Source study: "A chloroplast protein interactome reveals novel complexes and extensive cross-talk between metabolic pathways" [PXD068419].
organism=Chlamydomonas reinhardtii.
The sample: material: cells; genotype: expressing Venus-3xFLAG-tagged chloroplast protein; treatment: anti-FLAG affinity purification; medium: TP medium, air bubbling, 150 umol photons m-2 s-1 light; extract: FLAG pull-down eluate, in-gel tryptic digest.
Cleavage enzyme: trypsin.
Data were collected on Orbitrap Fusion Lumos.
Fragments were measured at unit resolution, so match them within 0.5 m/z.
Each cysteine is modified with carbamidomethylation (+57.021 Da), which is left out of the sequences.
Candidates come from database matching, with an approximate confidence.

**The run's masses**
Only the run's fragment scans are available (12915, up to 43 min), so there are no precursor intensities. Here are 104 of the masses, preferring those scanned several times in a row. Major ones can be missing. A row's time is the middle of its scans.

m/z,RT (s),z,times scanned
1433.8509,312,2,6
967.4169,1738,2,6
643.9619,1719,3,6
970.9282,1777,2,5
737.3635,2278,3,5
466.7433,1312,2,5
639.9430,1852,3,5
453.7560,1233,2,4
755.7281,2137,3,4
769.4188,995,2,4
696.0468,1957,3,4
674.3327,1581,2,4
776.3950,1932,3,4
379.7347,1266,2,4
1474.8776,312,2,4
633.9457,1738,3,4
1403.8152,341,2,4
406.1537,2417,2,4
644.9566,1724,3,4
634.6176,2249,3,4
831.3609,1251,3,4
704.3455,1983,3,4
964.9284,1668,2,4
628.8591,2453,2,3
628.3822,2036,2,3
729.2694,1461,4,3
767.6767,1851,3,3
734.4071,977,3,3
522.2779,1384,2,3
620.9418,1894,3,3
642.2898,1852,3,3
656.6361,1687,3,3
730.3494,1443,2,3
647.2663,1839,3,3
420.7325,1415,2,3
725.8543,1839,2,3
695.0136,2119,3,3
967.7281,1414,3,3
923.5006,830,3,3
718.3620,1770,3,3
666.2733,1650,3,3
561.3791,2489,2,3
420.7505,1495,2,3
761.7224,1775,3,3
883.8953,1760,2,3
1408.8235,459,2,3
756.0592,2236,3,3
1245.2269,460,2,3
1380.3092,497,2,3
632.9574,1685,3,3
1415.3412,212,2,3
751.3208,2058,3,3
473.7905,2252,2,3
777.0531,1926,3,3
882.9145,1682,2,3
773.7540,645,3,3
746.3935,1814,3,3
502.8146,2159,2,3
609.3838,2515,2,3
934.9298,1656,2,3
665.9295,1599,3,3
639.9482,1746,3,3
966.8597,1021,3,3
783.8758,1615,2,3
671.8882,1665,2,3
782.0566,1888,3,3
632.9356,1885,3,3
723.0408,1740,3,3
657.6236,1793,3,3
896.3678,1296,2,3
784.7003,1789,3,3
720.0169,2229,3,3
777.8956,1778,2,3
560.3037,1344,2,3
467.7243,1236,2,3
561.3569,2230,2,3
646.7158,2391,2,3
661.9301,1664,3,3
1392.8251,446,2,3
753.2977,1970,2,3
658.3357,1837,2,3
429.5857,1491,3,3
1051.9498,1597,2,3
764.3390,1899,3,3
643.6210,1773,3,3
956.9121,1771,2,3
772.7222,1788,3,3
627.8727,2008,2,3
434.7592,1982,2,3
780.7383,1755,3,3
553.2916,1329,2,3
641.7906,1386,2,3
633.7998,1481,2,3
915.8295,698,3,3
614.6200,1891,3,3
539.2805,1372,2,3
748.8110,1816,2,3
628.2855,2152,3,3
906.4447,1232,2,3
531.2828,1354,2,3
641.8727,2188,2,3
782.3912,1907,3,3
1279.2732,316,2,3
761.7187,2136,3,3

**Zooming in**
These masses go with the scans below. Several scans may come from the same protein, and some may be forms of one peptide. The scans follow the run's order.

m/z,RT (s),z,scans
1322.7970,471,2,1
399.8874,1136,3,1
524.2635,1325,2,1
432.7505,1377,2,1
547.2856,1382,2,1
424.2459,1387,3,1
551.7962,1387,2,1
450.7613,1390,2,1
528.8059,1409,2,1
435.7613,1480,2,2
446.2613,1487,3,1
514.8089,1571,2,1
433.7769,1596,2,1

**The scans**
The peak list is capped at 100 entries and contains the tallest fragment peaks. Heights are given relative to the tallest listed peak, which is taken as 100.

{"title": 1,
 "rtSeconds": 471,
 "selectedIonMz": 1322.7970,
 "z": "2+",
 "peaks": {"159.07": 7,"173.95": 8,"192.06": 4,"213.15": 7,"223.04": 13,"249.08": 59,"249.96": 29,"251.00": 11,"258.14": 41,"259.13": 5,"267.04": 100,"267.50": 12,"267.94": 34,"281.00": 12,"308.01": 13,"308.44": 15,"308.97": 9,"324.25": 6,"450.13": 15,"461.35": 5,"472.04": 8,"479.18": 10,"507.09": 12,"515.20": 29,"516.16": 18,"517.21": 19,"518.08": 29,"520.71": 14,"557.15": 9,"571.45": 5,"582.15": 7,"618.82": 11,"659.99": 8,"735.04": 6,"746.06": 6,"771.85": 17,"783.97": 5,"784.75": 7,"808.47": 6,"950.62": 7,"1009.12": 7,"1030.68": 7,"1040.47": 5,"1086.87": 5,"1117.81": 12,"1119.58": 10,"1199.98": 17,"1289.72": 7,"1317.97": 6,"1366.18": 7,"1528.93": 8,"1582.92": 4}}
Match: none found

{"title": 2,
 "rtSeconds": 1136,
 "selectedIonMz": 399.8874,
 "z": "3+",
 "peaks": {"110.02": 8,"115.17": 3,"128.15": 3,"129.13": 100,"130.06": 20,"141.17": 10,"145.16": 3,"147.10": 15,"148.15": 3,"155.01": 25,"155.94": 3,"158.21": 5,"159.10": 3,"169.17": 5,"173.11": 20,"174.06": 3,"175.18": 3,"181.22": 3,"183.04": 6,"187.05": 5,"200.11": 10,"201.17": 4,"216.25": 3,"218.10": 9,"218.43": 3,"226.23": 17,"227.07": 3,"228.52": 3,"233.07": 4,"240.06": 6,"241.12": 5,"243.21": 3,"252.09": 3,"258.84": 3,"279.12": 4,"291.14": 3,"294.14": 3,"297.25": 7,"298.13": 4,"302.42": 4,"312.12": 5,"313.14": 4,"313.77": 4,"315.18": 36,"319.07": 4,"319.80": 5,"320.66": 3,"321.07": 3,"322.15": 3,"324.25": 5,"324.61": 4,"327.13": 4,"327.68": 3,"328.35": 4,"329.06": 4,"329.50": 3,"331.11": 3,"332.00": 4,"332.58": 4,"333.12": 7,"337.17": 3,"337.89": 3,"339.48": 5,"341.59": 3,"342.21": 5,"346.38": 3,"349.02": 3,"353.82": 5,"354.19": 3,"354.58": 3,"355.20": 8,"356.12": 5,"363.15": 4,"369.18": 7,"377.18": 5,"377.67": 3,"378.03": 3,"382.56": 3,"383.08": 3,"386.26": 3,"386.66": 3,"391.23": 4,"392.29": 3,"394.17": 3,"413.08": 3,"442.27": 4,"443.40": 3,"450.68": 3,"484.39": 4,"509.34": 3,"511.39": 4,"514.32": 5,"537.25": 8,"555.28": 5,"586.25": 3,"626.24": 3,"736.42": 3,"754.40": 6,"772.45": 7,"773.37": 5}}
Match: EAPKEEAKPAK - 0.99
What each peak is:
- y1-H2O, 129.13
- y3, 315.18
- a2, 173.11
- y1, 147.10
- y2-H2O, 200.11
- y2, 218.10
- y7, 772.45
- y5, 514.32
- b5, 555.28
- y7 13C, 773.37

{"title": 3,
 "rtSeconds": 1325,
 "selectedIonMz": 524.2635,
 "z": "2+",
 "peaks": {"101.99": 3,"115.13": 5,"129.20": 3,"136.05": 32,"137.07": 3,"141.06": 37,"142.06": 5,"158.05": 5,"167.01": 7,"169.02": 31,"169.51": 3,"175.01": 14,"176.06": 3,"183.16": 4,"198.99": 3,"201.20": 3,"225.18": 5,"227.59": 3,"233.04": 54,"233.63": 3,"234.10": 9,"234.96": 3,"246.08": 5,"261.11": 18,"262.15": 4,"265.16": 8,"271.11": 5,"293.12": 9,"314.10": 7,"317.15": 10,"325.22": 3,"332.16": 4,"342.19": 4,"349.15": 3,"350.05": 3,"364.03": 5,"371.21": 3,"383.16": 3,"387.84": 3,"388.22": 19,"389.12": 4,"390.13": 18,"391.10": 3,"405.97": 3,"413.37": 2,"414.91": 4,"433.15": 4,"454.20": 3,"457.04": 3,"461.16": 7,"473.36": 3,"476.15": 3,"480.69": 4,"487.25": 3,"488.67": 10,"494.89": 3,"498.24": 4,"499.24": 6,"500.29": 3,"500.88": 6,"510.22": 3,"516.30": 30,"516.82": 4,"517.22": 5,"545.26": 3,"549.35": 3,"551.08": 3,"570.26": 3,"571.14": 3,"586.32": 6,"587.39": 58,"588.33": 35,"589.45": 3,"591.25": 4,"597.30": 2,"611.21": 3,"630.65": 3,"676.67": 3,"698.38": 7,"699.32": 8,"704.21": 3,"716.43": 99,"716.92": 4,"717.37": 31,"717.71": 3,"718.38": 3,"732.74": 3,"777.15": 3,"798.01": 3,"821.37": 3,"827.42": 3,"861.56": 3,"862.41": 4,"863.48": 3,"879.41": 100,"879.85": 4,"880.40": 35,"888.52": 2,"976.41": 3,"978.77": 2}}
Match: APYEAQAAAR - 0.99
What each peak is:
- y8, 879.41
- y7, 716.43
- y6, 587.39
- a2, 141.06
- imm. Y, 136.05
- b2, 169.02
- y5, 516.30
- y4, 388.22
- y1, 175.01
- y9²⁺, 488.67
- y3, 317.15
- y7-NH3, 699.32
- b4, 461.16
- b3-H2O, 314.10
- y7-H2O, 698.38
- y5-NH3, 499.24
- y2, 246.08
- y1-NH3, 158.05
- y4 13C, 389.12
- y8-NH3, 862.41
- a4, 433.15
- b3, 332.16
- y9, 976.41
- y6-NH3, 570.26
- y4-NH3, 371.21

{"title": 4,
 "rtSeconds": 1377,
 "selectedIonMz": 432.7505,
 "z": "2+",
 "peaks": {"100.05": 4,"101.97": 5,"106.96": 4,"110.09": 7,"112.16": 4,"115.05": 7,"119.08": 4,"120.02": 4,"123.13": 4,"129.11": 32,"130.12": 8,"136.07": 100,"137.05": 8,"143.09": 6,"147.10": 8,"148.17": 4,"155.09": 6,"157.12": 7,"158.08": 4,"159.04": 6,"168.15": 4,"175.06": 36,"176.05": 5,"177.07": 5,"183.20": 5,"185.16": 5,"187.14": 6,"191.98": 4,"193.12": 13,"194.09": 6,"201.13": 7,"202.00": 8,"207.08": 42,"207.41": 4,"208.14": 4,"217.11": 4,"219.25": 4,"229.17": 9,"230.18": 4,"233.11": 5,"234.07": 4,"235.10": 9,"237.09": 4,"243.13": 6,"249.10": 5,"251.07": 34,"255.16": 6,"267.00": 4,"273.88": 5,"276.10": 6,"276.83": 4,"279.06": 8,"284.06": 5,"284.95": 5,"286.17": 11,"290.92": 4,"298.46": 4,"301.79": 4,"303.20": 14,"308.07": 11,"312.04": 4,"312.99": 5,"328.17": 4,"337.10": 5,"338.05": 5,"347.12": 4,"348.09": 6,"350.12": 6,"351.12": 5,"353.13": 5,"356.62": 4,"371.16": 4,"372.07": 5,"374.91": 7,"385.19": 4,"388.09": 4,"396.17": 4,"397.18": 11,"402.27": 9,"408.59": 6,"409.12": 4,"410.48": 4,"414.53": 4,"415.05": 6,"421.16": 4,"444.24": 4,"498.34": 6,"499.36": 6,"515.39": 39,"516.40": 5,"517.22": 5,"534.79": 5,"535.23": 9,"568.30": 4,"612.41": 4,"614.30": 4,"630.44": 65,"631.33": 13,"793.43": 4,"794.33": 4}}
Match: AYDLVKR - 0.99
What each peak is:
- imm. Y, 136.07
- y5, 630.44
- a2, 207.08
- y4, 515.39
- y1, 175.06
- y2, 303.20
- y5 13C, 631.33
- y6²⁺, 397.18
- y2-NH3, 286.17
- y3, 402.27
- b2, 235.10
- y1-H2O, 157.12
- y4-NH3, 498.34
- b3, 350.12
- y4 13C, 516.40
- y6, 793.43
- y5-H2O, 612.41
- b2-H2O, 217.11

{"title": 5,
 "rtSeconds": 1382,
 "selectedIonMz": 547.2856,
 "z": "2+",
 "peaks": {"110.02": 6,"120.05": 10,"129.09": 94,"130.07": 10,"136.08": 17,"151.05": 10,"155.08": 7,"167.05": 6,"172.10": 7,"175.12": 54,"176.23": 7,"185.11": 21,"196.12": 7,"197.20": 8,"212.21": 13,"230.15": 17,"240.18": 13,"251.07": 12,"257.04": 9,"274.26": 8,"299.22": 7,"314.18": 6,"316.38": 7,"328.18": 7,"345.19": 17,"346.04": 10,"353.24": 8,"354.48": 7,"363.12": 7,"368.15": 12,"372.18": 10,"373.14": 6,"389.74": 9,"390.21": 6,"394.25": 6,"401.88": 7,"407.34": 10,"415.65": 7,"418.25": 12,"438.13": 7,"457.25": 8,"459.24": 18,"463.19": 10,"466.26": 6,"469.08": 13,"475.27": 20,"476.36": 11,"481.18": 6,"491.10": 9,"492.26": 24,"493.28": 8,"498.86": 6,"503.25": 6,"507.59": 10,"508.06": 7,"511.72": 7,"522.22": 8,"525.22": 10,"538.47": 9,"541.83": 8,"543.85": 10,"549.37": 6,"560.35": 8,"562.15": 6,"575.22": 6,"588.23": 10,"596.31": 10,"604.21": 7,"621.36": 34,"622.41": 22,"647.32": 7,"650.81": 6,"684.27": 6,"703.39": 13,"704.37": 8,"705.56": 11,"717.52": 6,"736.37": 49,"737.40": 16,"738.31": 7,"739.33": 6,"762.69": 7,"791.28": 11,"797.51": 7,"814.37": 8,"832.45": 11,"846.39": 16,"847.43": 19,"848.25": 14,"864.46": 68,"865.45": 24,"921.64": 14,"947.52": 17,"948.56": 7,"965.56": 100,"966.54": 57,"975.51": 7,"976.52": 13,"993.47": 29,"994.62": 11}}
Match: KTQDEFAVR - 0.99
What each peak is:
- y8, 965.56
- y7, 864.46
- y8 13C, 966.54
- y1, 175.12
- y6, 736.37
- y5, 621.36
- y7 13C, 865.45
- y4, 492.26
- y4-NH3, 475.27
- y7-NH3, 847.43
- b2, 230.15
- y3, 345.19
- y6 13C, 737.40
- y7-H2O, 846.39
- b2-H2O, 212.21
- imm. F, 120.05
- p-H2O²⁺, 538.47
- y4 13C, 493.28
- y2, 274.26
- y3-NH3, 328.18

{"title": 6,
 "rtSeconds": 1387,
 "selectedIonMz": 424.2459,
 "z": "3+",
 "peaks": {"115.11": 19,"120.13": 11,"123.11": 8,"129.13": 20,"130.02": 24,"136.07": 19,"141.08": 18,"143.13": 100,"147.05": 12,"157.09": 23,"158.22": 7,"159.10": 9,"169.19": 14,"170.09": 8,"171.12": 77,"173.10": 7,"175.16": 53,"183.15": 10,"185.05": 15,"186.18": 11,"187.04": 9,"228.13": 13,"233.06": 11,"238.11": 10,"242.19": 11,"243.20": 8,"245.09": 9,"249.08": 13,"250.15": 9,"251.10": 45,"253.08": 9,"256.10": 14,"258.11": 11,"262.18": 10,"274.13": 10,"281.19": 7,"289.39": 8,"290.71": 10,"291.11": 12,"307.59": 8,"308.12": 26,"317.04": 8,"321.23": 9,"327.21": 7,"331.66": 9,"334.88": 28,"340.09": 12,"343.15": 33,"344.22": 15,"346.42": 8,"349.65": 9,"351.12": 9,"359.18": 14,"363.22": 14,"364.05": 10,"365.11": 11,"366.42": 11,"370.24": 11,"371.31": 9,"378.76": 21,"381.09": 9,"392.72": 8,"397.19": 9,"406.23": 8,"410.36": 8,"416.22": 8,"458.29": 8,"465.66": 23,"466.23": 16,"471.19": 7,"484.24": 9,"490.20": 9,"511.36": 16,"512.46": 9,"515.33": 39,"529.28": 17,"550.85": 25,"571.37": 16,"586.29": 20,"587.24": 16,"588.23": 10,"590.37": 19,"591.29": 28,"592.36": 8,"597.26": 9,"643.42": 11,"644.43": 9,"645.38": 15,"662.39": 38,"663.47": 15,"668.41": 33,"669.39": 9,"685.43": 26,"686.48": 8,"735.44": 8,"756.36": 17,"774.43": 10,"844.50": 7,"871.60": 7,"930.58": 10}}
Match: VAAVSSAPLSGRR - 0.99
What each peak is:
- a2, 143.13
- b2, 171.12
- y1, 175.16
- b6 or y10²⁺, 515.33
- y6²⁺, 343.15
- y6-NH3, 668.41
- y6, 685.43
- y11²⁺, 550.85
- y1-H2O, 157.09
- y7²⁺, 378.76
- b7, 586.29
- y5-NH3, 571.37
- b3, 242.19
- b6²⁺, 258.11
- y9, 930.58
- y6-NH3 13C, 669.39
- y6 13C, 686.48
- y4-NH3, 458.29

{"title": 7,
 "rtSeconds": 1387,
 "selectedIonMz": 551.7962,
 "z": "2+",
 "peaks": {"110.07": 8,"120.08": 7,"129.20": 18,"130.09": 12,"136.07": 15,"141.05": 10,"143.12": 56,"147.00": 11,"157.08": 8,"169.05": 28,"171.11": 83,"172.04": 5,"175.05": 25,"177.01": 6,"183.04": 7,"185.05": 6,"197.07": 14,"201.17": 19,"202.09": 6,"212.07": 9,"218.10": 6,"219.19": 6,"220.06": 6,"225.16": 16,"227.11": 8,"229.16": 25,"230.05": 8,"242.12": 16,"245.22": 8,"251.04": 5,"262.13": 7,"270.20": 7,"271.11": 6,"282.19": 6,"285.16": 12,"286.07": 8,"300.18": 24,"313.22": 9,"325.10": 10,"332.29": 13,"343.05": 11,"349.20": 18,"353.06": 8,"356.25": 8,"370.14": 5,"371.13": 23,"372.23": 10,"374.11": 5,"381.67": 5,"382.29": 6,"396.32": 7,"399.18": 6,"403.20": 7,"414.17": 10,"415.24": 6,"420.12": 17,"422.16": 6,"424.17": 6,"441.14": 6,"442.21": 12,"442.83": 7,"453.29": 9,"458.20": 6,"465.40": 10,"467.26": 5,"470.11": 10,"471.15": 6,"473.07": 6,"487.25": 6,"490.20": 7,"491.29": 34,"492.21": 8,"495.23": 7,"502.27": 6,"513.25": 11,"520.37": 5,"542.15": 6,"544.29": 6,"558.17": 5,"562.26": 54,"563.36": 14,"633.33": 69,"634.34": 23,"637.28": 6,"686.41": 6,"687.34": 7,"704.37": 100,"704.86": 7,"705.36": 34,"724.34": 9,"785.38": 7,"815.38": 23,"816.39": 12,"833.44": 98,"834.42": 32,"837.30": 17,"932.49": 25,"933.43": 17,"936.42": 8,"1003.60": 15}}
Match: VAVEAAAAASSR - 0.99
What each peak is:
- y8, 704.37
- y9, 833.44
- b2, 171.11
- y7, 633.33
- a2, 143.12
- y6, 562.26
- y5, 491.29
- y9 13C, 834.42
- y1, 175.05
- y10, 932.49
- y9-H2O, 815.38
- a4, 371.13
- y7 13C, 634.34
- y3, 349.20
- y4, 420.12
- y10 13C, 933.43
- a3, 242.12
- y11, 1003.60
- y6 13C, 563.36
- a5, 442.21
- a6, 513.25
- b5, 470.11
- y1-H2O, 157.08
- y5 13C, 492.21
- y2-NH3, 245.22
- y2, 262.13
- b3, 270.20
- y4-NH3, 403.20
- y8-NH3, 687.34
- b4, 399.18
- y11²⁺, 502.27
- y6-H2O, 544.29
- y8-H2O, 686.41

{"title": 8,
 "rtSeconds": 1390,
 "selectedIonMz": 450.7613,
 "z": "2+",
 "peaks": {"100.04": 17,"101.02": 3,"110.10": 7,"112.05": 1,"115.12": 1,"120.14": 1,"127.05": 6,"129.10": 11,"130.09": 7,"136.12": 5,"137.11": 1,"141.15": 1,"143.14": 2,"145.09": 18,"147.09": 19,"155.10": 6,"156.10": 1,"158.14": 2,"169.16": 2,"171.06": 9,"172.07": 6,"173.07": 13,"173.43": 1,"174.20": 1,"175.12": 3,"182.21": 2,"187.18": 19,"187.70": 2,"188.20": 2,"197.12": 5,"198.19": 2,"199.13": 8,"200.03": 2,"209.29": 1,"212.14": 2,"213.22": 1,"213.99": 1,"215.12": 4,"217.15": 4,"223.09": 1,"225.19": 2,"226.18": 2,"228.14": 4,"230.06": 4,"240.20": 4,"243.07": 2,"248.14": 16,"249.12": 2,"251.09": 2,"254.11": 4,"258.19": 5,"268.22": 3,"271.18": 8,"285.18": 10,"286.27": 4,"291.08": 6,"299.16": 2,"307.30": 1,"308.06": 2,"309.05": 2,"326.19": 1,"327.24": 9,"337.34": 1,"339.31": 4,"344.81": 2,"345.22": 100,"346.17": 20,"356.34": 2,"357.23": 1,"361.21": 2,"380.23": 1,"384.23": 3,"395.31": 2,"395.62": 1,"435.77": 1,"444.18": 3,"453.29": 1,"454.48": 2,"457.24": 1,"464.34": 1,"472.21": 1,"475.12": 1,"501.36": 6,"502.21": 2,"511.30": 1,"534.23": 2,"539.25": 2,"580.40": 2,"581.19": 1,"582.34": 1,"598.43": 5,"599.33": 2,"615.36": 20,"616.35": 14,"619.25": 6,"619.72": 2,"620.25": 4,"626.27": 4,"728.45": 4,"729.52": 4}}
Match: ATINGVPTK - 0.99
What each peak is:
- y3, 345.22
- y6, 615.36
- y1, 147.09
- a2, 145.09
- y2, 248.14
- b2, 173.07
- y1-H2O, 129.10
- y3-H2O, 327.24
- b2-H2O, 155.10
- y5, 501.36
- a3, 258.19
- y7, 728.45
- y4, 444.18
- b3-H2O, 268.22
- y5 13C, 502.21

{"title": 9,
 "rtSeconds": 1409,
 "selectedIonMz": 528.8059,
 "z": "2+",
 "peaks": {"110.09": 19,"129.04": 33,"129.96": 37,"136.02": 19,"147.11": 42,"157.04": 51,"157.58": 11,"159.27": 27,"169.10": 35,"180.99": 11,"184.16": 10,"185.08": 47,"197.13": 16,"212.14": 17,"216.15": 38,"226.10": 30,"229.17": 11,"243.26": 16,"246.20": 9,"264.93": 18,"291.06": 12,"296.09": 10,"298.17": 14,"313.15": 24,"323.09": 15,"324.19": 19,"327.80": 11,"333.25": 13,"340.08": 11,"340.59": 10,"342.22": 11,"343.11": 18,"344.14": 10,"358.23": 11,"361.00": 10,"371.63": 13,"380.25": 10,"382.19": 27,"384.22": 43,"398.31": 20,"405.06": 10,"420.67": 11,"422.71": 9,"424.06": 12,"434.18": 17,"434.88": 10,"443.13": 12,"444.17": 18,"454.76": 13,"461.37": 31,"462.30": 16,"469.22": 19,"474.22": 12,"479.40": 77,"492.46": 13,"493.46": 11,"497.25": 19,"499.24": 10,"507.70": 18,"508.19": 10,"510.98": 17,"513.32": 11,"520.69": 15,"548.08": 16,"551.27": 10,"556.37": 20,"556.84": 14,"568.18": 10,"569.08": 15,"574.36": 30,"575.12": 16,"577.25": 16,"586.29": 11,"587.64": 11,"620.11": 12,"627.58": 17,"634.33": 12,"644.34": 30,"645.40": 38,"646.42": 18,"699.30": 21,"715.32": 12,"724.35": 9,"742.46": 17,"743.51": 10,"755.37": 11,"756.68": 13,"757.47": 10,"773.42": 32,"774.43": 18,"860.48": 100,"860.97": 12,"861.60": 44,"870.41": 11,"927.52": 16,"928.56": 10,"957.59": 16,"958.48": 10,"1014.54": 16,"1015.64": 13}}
Match: VPSQAIQSVK - 0.99
What each peak is:
- y8, 860.48
- y9²⁺, 479.40
- a4, 384.22
- y1, 147.11
- y6, 645.40
- a2, 169.10
- y1-H2O, 129.04
- y7, 773.42
- y4, 461.37
- y5, 574.36
- y5-H2O, 556.37
- y6 13C, 646.42
- y7 13C, 774.43
- b2, 197.13
- y9, 957.59
- y3, 333.25
- y2-NH3, 229.17
- y9 13C, 958.48
- b7, 724.35
- y2, 246.20

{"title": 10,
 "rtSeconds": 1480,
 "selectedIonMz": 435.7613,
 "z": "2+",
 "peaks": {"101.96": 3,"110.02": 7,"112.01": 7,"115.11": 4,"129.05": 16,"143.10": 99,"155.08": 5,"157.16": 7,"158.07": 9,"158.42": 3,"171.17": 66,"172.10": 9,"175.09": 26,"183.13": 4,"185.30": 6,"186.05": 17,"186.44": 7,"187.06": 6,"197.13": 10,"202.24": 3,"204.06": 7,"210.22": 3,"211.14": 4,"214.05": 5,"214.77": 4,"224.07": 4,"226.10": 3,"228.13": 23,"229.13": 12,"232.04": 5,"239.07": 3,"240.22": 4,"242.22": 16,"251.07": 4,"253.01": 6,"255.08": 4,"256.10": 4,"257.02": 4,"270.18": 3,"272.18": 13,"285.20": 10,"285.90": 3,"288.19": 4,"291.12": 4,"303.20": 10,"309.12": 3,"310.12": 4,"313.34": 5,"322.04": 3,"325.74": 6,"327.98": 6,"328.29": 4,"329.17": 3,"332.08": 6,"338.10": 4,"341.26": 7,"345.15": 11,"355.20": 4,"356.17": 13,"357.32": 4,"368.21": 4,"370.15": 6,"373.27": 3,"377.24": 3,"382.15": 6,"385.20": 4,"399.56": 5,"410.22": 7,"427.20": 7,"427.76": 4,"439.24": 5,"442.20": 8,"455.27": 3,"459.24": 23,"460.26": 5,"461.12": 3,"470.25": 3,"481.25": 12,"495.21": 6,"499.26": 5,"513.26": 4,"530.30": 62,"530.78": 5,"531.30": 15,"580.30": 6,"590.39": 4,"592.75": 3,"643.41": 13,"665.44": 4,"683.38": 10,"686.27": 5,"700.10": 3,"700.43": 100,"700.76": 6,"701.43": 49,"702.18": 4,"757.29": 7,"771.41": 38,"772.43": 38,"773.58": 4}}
Match: VAGLANVAR - 0.99
What each peak is:
- y7, 700.43
- a2, 143.10
- b2, 171.17
- y5, 530.30
- y8, 771.41
- y1, 175.09
- y4, 459.24
- b3, 228.13
- y6, 643.41
- y3, 345.15
- y7-NH3, 683.38
- y1-NH3, 158.07
- y4-NH3, 442.20
- b4, 341.26
- y4 13C, 460.26
- y5-NH3, 513.26

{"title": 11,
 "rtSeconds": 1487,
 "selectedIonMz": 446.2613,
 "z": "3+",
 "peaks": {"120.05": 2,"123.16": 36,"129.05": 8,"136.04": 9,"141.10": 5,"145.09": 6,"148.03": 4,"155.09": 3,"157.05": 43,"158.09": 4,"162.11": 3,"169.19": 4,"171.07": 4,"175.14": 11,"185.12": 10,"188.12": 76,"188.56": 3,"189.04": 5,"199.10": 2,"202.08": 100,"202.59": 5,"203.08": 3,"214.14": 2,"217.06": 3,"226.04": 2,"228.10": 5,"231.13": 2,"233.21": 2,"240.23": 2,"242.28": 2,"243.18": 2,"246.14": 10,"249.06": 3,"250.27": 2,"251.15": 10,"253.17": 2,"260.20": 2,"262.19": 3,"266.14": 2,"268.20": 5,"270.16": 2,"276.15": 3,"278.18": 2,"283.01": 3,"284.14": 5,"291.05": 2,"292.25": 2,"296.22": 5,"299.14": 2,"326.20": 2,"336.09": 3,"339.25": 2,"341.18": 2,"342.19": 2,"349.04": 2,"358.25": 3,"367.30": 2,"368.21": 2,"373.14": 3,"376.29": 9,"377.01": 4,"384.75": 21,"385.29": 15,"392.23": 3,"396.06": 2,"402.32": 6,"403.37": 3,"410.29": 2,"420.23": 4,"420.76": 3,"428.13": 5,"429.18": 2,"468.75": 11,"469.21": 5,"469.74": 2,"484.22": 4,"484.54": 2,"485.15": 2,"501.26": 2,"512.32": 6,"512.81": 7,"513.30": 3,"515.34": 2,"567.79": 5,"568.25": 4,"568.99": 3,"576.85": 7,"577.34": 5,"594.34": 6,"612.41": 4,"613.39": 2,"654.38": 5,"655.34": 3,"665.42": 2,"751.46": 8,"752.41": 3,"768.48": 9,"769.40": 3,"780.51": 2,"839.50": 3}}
Match: AIESPAPGIVARR - 0.99
What each peak is:
- y3²⁺, 202.08
- a2 or y1-H2O, 157.05
- y7²⁺, 384.75
- y9²⁺ or b10²⁺, 468.75
- y1, 175.14
- y4²⁺, 251.15
- b2, 185.12
- y7, 768.48
- y3, 402.32
- y7 13C, 769.40
- y8, 839.50
- y4, 501.26

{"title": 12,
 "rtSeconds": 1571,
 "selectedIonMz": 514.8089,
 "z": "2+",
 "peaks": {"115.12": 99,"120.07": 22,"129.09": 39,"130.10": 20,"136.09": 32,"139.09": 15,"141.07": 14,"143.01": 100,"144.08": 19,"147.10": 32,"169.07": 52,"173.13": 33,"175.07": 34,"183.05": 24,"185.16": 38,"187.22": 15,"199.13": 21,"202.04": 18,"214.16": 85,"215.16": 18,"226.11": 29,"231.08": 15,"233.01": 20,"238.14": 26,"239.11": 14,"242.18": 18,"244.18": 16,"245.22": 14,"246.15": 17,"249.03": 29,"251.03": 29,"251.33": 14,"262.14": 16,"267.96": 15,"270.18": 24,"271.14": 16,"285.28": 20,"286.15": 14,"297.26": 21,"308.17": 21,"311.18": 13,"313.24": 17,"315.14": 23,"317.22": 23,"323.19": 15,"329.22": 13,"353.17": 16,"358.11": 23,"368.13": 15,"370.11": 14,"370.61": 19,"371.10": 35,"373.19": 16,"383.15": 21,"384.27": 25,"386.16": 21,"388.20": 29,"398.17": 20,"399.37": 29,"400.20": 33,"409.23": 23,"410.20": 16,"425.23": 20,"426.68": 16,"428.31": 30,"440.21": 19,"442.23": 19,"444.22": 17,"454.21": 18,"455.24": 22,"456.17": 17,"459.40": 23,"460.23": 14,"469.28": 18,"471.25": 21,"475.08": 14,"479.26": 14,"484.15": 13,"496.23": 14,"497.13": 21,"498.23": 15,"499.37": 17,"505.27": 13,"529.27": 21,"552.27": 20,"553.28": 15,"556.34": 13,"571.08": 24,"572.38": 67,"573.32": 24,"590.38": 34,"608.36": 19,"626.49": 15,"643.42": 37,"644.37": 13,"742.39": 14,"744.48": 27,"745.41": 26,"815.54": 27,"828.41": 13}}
Match: AAAATALAAAVK - 0.99
What each peak is:
- b2, 143.01
- a2, 115.12
- b3, 214.16
- y6, 572.38
- y1-H2O, 129.09
- y7, 643.42
- y1, 147.10
- y4, 388.20
- y9, 815.54
- y8, 744.48
- y6 13C, 573.32
- y3, 317.22
- b5, 386.16
- b7-H2O, 552.27
- y5-NH3, 442.23
- y2, 246.15
- b5-H2O, 368.13
- y7 13C, 644.37

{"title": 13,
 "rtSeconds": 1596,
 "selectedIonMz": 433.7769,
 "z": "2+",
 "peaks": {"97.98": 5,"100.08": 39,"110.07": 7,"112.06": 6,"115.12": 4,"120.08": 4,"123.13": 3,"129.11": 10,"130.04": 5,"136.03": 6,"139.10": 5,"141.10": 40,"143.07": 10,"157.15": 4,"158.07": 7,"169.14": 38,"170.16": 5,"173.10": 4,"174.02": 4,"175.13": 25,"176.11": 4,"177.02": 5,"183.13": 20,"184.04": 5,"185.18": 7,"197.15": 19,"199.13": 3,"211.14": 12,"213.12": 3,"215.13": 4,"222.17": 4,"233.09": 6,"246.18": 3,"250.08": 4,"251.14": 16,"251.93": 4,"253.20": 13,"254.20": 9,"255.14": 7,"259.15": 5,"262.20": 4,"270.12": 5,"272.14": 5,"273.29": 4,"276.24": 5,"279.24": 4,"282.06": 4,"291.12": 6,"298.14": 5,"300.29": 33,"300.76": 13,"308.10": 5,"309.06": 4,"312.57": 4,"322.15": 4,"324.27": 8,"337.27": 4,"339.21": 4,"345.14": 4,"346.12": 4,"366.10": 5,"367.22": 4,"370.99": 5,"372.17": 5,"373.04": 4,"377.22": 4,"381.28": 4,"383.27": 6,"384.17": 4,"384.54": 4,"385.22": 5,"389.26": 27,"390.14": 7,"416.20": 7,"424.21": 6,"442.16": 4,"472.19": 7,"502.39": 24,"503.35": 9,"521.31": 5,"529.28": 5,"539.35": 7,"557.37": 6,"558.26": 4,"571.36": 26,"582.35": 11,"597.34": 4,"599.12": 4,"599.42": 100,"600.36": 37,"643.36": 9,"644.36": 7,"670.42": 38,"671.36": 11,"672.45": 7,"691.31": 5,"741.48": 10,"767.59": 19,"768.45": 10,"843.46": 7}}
Match: VPAPLLTR - 0.99
What each peak is:
- y5, 599.42
- a2, 169.14
- y6, 670.42
- y5 13C, 600.36
- y5²⁺, 300.29
- y3, 389.26
- y1, 175.13
- y4, 502.39
- b2, 197.15
- y7, 767.59
- y5-NH3, 582.35
- y6 13C, 671.36
- y7 13C, 768.45
- y4 13C, 503.35
- y3 13C, 390.14
- y1-NH3, 158.07
- y2-NH3, 259.15
- y2, 276.24
- y1-H2O, 157.15
- b3-H2O, 250.08

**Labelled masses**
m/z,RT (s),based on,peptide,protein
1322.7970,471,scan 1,unknown,-
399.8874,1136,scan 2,EAPKEEAKPAK,Hyaluronan/mRNA-binding protein domain-containing protein (A8J087)
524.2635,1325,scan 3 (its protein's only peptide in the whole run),APYEAQAAAR,HMG box domain-containing protein (A8J3F0) (rests on one peptide)
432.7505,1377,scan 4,AYDLVKR,Uncharacterized protein (A8HQ81)
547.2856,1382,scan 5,KTQDEFAVR,acetyl-CoA C-acyltransferase (A8J6J6)
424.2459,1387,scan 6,VAAVSSAPLSGRR,Catalase (A8J537)
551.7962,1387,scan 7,VAVEAAAAASSR,Midasin (A0A2K3DWG3)
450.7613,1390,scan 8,ATINGVPTK,Pherophorin-C2 protein (Q3HTK5)
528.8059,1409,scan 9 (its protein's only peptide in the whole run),VPSQAIQSVK,Non-specific serine/threonine protein kinase (A0A2K3E138) (rests on one peptide)
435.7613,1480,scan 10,VAGLANVAR,Midasin (A0A2K3DWG3)
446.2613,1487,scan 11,AIESPAPGIVARR,atpA
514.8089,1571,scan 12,AAAATALAAAVK,Midasin (A0A2K3DWG3)
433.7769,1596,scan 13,VPAPLLTR,Midasin (A0A2K3DWG3)

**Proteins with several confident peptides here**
- Scans 7, 10, 12 and 13: 4 peptides of Midasin (CHLRE_03g161800v5, A0A2K3DWG3). These scans cover residues 2270-2277, 2661-2669, 3862-3873 and 5202-5213 of its 7003 residues.